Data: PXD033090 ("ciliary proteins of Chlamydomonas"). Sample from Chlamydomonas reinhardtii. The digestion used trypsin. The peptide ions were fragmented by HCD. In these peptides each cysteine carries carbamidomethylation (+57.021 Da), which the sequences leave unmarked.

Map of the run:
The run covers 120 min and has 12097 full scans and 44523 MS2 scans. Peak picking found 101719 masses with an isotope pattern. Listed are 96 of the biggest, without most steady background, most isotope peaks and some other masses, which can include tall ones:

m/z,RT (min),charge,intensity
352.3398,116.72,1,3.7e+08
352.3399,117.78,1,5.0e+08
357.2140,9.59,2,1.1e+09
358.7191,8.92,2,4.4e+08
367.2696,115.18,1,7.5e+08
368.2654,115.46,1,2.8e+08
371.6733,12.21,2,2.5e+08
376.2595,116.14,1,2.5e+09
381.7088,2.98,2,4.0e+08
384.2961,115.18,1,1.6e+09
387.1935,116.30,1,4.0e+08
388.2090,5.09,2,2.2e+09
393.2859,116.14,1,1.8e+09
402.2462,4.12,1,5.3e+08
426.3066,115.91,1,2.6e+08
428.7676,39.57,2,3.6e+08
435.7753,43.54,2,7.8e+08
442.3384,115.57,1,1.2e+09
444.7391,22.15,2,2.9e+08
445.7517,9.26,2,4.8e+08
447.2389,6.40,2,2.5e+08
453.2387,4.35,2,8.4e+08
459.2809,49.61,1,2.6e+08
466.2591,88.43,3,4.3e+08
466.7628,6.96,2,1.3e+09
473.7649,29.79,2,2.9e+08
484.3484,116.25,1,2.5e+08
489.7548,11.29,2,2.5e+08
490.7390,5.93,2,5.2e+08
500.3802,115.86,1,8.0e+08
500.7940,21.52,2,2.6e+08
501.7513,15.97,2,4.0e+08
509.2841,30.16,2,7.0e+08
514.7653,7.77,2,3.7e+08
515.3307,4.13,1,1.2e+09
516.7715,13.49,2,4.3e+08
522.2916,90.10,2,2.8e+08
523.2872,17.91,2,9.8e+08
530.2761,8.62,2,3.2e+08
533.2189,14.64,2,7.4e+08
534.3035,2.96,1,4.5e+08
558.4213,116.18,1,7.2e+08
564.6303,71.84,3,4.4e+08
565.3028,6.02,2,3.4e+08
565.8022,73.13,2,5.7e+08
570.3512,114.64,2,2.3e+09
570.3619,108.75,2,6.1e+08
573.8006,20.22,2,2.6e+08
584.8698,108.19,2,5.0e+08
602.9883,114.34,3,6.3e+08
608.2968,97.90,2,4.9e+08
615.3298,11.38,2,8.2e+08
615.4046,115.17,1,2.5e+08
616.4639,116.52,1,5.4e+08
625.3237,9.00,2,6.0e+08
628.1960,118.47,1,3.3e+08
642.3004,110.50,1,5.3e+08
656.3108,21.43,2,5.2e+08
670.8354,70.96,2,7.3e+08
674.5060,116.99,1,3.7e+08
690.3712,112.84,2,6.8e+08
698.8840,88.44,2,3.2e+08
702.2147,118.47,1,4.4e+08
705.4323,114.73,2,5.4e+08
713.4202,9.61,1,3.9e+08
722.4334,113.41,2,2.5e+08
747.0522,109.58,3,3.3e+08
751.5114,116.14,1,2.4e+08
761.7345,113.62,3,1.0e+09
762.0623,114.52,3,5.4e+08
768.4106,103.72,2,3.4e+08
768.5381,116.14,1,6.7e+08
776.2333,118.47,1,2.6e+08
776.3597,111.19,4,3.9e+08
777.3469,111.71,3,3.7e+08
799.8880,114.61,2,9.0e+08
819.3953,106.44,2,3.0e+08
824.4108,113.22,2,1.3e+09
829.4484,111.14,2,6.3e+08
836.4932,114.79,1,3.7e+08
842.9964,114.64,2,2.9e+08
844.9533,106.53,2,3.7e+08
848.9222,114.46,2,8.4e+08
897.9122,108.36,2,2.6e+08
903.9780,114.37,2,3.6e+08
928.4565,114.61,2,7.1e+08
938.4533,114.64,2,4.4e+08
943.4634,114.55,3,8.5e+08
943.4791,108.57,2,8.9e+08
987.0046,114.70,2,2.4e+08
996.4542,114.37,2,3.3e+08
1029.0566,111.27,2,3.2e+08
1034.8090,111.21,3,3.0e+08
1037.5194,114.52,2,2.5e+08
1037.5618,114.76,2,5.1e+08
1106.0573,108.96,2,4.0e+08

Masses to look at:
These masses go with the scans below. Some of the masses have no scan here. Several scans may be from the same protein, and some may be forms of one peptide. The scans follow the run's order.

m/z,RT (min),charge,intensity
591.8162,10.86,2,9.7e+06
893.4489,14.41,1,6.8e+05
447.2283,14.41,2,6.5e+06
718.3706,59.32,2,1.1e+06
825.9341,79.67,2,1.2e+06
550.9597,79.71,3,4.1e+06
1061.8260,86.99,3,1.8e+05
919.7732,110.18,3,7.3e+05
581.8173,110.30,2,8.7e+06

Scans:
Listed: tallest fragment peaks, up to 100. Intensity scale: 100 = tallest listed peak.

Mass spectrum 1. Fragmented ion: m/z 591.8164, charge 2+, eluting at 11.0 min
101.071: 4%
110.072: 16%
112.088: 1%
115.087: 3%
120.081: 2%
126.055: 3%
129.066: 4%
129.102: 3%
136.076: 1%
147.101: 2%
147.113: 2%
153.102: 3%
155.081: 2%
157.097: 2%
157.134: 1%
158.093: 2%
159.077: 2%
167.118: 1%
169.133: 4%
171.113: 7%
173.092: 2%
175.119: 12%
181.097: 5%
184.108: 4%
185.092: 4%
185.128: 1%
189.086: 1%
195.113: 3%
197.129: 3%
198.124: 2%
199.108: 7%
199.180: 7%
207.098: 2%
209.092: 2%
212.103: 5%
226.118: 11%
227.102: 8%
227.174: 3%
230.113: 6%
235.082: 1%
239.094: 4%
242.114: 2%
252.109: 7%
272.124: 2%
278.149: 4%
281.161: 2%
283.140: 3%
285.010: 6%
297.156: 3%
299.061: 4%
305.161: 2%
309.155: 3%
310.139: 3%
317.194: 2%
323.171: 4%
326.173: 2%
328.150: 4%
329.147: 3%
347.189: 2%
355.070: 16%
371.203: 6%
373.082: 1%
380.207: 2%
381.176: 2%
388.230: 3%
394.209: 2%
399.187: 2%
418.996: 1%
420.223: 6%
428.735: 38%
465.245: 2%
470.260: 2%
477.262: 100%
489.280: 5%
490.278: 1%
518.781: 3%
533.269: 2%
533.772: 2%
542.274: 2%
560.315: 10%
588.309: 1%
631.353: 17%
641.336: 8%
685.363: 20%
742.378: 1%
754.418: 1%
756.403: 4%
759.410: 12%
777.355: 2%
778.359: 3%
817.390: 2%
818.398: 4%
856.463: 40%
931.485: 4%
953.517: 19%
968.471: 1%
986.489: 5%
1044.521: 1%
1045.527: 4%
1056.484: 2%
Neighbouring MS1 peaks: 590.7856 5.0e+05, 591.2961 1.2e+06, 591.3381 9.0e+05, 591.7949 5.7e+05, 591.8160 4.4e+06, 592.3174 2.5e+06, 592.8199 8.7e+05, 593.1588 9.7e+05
Ion assignments: y1 +R 175.119, y3 +AA 317.194, y4 +A 388.230, y5 +T 489.280, y6 +A 560.315, y7 +A 631.353, y8 +Q 759.410, y8 2+ 380.207, y9 +P 856.463, y9 2+ 428.735, y10 +P 953.517, y10 2+ 477.262, b2 +GA 129.066, b3 +T 230.113, y1-NH3 158.093, y4-NH3 371.203, y8-NH3 742.378, y9-NH3 2+ 420.223, y11-H2O 2+ 518.781, b3-H2O 212.103, b4-H2O 309.155, a2 101.071, int(AT-H2O) 155.081, int(PP-CO) 167.118, int(TP-CO) 171.113, int(AT) 173.092, int(TP-H2O) 181.097, int(PP) 195.113, int(PQ-CO) 198.124, int(TP) 199.108, int(PQ) 226.118, int(PQA) 297.156, int(PPQ) 323.171, int(PPQA) 394.209, int(PPQAA) 465.245, R-NH3 immonium 112.088
ID: GATPPQAATAAAR (confidence 0.99)
Protein: Central pair complex 1 (CPC1, Q6J4H1)

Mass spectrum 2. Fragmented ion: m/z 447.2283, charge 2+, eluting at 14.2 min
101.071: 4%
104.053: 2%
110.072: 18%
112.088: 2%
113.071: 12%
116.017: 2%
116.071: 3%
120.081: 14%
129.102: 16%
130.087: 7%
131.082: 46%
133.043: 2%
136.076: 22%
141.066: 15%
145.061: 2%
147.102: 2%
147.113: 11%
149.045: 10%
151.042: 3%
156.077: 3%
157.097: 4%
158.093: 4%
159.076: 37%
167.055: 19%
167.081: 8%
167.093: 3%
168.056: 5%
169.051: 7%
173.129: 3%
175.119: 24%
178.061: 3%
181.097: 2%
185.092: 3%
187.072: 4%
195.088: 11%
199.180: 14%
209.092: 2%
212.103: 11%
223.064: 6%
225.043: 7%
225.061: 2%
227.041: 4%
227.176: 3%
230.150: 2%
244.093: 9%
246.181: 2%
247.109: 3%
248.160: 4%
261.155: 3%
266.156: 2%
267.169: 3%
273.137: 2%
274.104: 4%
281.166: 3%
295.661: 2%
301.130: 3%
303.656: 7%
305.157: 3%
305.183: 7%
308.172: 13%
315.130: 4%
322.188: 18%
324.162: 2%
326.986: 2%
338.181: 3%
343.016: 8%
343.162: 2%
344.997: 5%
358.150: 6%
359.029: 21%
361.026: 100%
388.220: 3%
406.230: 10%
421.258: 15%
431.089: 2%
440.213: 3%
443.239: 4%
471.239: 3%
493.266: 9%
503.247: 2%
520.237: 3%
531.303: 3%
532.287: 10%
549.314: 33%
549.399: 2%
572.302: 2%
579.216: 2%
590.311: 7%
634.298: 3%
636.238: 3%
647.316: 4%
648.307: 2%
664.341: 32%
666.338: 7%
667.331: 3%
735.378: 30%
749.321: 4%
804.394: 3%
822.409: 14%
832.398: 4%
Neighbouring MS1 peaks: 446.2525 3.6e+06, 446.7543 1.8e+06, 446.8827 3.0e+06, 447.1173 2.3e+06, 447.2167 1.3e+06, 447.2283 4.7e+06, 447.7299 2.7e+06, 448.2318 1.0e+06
Ion assignments: y1 +R 175.119, y2 +F 322.188, y3 +V 421.258, y4 +Q 549.314, y5 +D 664.341, y6 +A 735.378, y7 +S 822.409, b2 +AS 159.076, y1-NH3 158.093, y2-NH3 305.157, y4-H2O 531.303, y4-NH3 532.287, y5-NH3 647.316, y5-NH3 2+ 324.162, y7-H2O 804.394, b2-H2O 141.066, b3-H2O 212.103, a2 131.082, int(SAD) 274.104, int(ADQ) 315.130, int(DQV) 343.162, Q immonium 101.071, R-NH3 immonium 112.088, F immonium 120.081
ID: ASADQVFR (confidence 0.99)
Protein: Central pair complex 1 (CPC1, Q6J4H1)
Another precursor seems to contribute: LGHYYDPSTGTK (3+), giving y1 147.113, y2 248.160, y3 305.183, b3 308.172, y4 406.230, b4 471.239, y6 590.311, b5 634.298, b6 749.321

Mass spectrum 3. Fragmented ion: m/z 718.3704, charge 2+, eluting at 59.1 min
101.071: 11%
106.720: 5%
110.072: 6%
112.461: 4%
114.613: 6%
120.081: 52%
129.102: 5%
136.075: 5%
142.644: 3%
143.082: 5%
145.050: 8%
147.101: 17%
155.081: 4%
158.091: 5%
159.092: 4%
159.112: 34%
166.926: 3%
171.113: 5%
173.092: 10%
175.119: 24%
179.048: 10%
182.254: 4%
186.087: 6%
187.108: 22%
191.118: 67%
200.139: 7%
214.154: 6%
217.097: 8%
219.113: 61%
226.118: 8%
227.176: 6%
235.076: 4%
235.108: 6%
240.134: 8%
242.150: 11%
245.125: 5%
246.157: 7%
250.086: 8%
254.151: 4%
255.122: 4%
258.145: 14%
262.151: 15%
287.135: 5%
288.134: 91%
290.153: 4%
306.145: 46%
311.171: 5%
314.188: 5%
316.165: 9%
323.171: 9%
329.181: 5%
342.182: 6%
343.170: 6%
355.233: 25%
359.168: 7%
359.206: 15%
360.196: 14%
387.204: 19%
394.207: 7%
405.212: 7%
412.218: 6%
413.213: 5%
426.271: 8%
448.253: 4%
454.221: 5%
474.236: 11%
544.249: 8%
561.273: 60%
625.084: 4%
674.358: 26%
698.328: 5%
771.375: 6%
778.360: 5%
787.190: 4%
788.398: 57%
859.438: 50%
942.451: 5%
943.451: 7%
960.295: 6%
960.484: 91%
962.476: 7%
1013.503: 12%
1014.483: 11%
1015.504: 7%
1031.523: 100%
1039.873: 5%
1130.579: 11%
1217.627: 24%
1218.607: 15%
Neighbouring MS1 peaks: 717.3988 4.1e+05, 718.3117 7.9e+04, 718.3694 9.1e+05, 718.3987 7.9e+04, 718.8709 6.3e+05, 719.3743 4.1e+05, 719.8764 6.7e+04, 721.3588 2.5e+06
Ion assignments: y1 +R 175.119, y2 +A 246.157, y3 +N 360.196, y4 +N 474.236, y5 +S 561.273, y6 +I 674.358, y7 +N 788.398, y8 +A 859.438, y9 +T 960.484, y10 +A 1031.523, y11 +V 1130.579, y12 +S 1217.627, b2 +AF 219.113, b3 +S 306.145, b4 +V 405.212, y1-NH3 158.091, y3-NH3 343.170, y5-NH3 544.249, y7-NH3 771.375, y9-NH3 943.451, y10-H2O 1013.503, y10-NH3 1014.483, b3-H2O 288.134, b4-H2O 387.204, a2 191.118, int(AT-H2O) 155.081, int(SV-CO) 159.112, int(VA) 171.113, int(AT) 173.092, int(AN) 186.087, int(SV) 187.108, int(FS-H2O) 217.097, int(FS) 235.108, int(SVA-H2O) 240.134, int(SVA) 258.145, int(TAN) 287.135, F immonium 120.081
ID: AFSVATANISNNAR (confidence 0.99)
Protein: Central pair complex 1 (CPC1, Q6J4H1)

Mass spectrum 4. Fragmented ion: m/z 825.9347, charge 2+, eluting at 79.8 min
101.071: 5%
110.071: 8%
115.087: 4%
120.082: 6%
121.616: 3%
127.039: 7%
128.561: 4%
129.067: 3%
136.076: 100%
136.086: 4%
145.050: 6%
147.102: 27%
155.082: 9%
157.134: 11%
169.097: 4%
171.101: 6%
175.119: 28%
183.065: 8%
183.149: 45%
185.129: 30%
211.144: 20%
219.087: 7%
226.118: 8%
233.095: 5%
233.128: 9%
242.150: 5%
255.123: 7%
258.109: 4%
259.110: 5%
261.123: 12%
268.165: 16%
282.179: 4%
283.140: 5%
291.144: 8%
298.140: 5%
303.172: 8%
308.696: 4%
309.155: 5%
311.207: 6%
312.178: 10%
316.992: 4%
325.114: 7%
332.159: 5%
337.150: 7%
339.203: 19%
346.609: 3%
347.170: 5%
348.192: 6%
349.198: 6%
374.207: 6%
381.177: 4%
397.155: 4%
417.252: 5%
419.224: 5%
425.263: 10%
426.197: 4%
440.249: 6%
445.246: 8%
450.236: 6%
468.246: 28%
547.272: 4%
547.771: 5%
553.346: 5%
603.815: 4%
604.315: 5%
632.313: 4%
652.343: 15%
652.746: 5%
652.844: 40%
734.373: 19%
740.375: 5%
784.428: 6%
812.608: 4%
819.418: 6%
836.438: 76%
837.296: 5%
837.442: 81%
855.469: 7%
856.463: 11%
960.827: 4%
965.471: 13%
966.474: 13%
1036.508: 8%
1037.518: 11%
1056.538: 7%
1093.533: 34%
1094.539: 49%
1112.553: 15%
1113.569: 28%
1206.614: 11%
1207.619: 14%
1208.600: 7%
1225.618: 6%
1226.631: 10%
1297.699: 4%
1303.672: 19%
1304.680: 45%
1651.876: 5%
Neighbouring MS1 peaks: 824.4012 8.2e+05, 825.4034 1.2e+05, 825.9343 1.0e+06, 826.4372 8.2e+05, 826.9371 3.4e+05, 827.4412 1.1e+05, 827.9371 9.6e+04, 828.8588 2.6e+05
Ion assignments: y1 +R 175.119, y2 +H 312.178, y3 +L 425.263, y7 836.438, y8 +E 965.471, y9 +A 1036.508, y10 +G 1093.533, y10 2+ 547.272, y11 +L 1206.614, y11 2+ 603.815, y12 +P 1303.672, y12 2+ 652.343, b2 +IA 185.129, b3 +Y 348.192, b4 +P 445.246, y7-NH3 819.418, b12-H2O 1208.600, a2 157.134, a4 417.252, int(LGA) 242.150, int(GAE) 258.109, int(PLG) 268.165, int(PGQ) 283.140, int(AEP) 298.140, int(AYP) 332.159, int(PLGA) 339.203, int(YPL) 374.207, int(PLGAE) 468.246, Q immonium 101.071, H immonium 110.071, Y immonium 136.076, y10 2+ iso1 547.771, y11 2+ iso1 604.315, y7 iso1 837.442, y8 iso1 966.474, y11 iso1 1207.619
ID: IAYPLGAEPGQELHR (confidence 0.99)
Protein: Central pair complex 1 (CPC1, Q6J4H1)

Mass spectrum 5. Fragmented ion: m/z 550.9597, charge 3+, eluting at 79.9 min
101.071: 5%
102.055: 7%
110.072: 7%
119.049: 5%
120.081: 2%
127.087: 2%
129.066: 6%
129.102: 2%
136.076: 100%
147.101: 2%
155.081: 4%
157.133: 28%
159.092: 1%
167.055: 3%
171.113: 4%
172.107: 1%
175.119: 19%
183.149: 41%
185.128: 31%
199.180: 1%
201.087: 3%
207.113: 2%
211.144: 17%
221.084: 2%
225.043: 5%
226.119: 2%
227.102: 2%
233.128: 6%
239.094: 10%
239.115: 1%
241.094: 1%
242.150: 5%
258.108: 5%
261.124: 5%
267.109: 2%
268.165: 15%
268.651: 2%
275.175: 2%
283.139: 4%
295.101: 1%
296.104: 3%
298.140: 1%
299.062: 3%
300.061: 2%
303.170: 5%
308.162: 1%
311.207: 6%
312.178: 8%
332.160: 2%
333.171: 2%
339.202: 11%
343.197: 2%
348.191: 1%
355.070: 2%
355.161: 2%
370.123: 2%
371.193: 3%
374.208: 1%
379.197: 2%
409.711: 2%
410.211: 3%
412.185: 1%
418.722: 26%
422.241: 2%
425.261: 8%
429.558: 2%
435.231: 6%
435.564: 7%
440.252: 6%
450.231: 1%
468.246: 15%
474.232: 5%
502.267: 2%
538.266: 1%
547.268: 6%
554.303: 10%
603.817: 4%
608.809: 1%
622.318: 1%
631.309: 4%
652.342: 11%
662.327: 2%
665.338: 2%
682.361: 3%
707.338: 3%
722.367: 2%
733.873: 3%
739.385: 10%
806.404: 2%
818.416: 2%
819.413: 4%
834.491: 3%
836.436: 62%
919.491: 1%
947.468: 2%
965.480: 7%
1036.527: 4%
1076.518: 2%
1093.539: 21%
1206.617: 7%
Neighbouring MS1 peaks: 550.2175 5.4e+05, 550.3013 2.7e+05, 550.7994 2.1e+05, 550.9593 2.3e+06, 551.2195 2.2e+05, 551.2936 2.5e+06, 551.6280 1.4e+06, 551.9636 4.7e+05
Same neutral mass as scan 4, at another charge and at about the same time. The peaks in common include that scan's y3, y7, y8, y10, y10 2+, y11, y11 2+ and y12 2+.
Ion assignments: y1 +R 175.119, y2 +H 312.178, y3 +L 425.261, y4 +E 554.303, y5 +Q 682.361, y6 +G 739.385, y7 +P 836.436, y7 2+ 418.722, y8 +E 965.480, y10 +GA 1093.539, y10 2+ 547.268, y11 +L 1206.617, y11 2+ 603.817, y12 2+ +P 652.342, y12 3+ 435.231, y13 2+ +Y 733.873, b2 +IA 185.128, b3 +Y 348.191, y4-H2O 2+ 268.651, y5-NH3 665.338, y5-NH3 2+ 333.171, y7-NH3 819.413, y7-NH3 2+ 410.211, y8-H2O 947.468, y10-NH3 1076.518, y10-H2O 2+ 538.266, a2 157.133, int(PG-CO) 127.087, int(GA) 129.066, int(PG) 155.081, int(LG) 171.113, int(PL-CO) 183.149, int(AE) 201.087, int(PL) 211.144, int(EP) 227.102, int(YP-CO) 233.128, int(LGA) 242.150, int(QE) 258.108, int(YP) 261.124, int(PLG) 268.165, int(PGQ) 283.139, int(AEP) 298.140, int(AYP) 332.160, int(PLGA) 339.202, int(GAEP) 355.161, int(QEL) 371.193, int(YPL) 374.208, int(EPGQ) 412.185, int(PLGAE) 468.246, int(PGQELH) 662.327, Q immonium 101.071, E immonium 102.055, H immonium 110.072, Y immonium 136.076, y12 3+ iso1 435.564
ID: IAYPLGAEPGQELHR (confidence 0.99)
Protein: Central pair complex 1 (CPC1, Q6J4H1)

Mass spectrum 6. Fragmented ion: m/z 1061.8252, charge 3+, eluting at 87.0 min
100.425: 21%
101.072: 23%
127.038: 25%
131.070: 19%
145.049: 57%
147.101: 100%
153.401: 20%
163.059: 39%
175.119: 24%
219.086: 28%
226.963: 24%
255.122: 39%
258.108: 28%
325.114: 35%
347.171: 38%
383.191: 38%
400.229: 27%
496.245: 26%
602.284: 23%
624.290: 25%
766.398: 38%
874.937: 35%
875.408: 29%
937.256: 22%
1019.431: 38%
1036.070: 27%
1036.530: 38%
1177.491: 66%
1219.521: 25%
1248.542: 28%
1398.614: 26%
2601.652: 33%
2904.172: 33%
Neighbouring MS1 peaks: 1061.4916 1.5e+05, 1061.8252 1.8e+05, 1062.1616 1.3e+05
Ion assignments: y1 +R 175.119, y4 +AGP 400.229, y6 +SD 602.284, y11 1019.431, y13 +GT 1177.491, y14 +A 1248.542, b6 496.245, b11 1036.530, int(GEA) 258.108, Q immonium 101.072
ID: AAQPGALQAEVPEASGEAGAEAGTGSGSESDAGPR selected as M+1 (confidence 0.60)
Protein: Central pair complex 1 (CPC1, Q6J4H1), if the peptide is right

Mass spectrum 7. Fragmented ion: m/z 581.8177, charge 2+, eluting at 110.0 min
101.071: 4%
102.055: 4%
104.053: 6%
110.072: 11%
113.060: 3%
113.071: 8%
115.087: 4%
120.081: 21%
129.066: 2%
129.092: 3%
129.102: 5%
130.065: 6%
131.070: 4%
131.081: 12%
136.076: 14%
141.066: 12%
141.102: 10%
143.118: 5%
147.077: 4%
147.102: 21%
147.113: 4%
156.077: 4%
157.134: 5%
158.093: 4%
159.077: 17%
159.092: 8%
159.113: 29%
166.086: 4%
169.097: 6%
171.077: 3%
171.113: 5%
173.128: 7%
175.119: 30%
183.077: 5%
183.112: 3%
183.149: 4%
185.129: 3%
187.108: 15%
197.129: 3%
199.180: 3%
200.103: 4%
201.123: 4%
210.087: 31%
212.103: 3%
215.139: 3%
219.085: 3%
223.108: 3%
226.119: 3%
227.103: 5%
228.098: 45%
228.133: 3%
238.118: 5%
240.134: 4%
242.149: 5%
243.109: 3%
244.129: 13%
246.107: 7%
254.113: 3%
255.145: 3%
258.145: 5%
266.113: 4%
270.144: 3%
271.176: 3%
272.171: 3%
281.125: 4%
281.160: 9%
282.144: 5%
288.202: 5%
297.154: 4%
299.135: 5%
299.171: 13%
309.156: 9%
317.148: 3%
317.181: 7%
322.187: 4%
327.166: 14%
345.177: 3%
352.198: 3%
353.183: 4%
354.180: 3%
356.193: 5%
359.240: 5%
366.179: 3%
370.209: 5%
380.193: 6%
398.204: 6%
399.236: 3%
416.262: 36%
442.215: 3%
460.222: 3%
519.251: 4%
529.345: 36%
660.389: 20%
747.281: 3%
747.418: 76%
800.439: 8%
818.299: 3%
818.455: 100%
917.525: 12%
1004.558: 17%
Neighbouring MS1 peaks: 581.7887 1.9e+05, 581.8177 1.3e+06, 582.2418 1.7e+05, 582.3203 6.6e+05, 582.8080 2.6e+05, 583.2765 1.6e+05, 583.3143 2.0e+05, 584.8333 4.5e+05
Ion assignments: y1 +R 175.119, y2 +L 288.202, y3 +A 359.240, y4 +G 416.262, y5 +L 529.345, y6 +M 660.389, y7 +S 747.418, y8 +A 818.455, y9 +V 917.525, y10 +S 1004.558, b2 +GT 159.077, b3 +S 246.107, b4 +V 345.177, y1-NH3 158.093, y2-NH3 271.176, y4-NH3 399.236, y6-NH3 2+ 322.187, y8-H2O 800.439, b2-H2O 141.066, b3-H2O 228.098, b4-H2O 327.166, b5-H2O 398.204, a2 131.081, a4 317.181, int(GA-CO) 101.071, int(GA) 129.066, int(VA-CO) 143.118, int(AL-CO) 157.134, int(SV-CO) 159.113, int(SV-H2O) 169.097, int(VA) 171.113, int(AL) 185.129, int(SV) 187.108, int(SVA-H2O) 240.134, int(LGA) 242.149, int(SVA) 258.145, M immonium 104.053
ID: GTSVASMLGALR (confidence 0.99)
Protein: Central pair complex 1 (CPC1, Q6J4H1)

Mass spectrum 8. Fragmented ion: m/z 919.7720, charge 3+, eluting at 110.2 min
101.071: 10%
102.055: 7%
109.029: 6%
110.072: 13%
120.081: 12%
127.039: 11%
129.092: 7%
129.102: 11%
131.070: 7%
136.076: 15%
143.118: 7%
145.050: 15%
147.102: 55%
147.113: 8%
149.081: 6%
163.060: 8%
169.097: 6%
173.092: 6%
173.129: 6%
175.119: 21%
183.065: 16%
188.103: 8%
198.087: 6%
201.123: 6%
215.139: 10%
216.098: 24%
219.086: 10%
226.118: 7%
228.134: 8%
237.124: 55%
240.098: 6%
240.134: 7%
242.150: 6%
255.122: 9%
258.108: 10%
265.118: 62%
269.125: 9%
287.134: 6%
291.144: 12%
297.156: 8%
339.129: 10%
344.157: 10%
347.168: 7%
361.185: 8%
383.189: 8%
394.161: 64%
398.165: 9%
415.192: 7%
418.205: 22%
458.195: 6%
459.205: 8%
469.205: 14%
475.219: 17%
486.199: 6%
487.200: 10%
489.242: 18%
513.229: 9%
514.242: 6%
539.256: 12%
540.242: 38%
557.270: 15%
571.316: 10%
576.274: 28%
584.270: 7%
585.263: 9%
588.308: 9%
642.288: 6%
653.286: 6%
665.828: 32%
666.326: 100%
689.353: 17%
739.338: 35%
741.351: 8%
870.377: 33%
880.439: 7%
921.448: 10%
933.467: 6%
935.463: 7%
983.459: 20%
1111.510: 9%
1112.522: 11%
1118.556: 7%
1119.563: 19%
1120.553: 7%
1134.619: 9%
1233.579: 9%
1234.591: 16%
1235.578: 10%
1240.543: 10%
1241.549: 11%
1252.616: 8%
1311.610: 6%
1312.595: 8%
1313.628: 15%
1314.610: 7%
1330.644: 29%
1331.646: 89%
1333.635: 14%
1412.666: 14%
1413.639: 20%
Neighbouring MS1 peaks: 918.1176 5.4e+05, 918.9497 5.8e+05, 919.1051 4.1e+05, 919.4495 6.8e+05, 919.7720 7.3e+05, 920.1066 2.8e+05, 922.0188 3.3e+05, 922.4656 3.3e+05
Ion assignments: y1 +R 175.119, y3 +GE 361.185, y4 +G 418.205, y5 +A 489.242, y6 +S 576.274, y7 +Y 739.338, y8 +M 870.377, y9 +L 983.459, y10 +Q 1111.510, y11 +E 1240.543, y12 +A 1311.610, y13 +T 1412.666, y26 2+ 1234.591, b2 +NT 216.098, b3 +A 287.134, b4 +G 344.157, b5 +A 415.192, b7 +AA 557.270, b9 +P(ox)A 741.351, b2-H2O 198.087, b3-H2O 269.125, b5-NH3 398.165, b6-NH3 469.205, b7-H2O 539.256, b7-NH3 540.242, b8-NH3 653.286, a2 188.103, int(GEA-H2O) 240.098, int(GEA) 258.108, Q immonium 101.071, E immonium 102.055, Y immonium 136.076, y10 iso1 1112.522, y11 iso1 1241.549
ID: NTAGAAAP(ox)AASGEASVTAEQLMYSAGGER selected as M+3 (confidence 0.90)
Protein: Central pair complex 1 (CPC1, Q6J4H1)

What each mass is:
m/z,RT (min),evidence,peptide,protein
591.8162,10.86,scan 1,GATPPQAATAAAR,CPC1
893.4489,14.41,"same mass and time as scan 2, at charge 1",ASADQVFR,CPC1
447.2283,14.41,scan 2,ASADQVFR,CPC1
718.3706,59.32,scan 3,AFSVATANISNNAR,CPC1
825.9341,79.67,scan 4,IAYPLGAEPGQELHR,CPC1
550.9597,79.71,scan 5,IAYPLGAEPGQELHR,CPC1
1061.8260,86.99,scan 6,AAQPGALQAEVPEASGEAGAEAGTGSGSESDAGPR selected as M+1 (uncertain),"CPC1, if the peptide is right"
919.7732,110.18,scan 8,NTAGAAAP(ox)AASGEASVTAEQLMYSAGGER selected as M+3,CPC1
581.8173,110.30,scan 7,GTSVASMLGALR,CPC1

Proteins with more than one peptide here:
- Scans 1, 2, 3, 4, 5, 7 and 8: 6 peptides of Central pair complex 1 (CPC1, Q6J4H1). These scans cover residues 1598-1609, 1788-1824, 1863-1875 and 1881-1909 of its 1929 residues. Scan 6 may belong here too.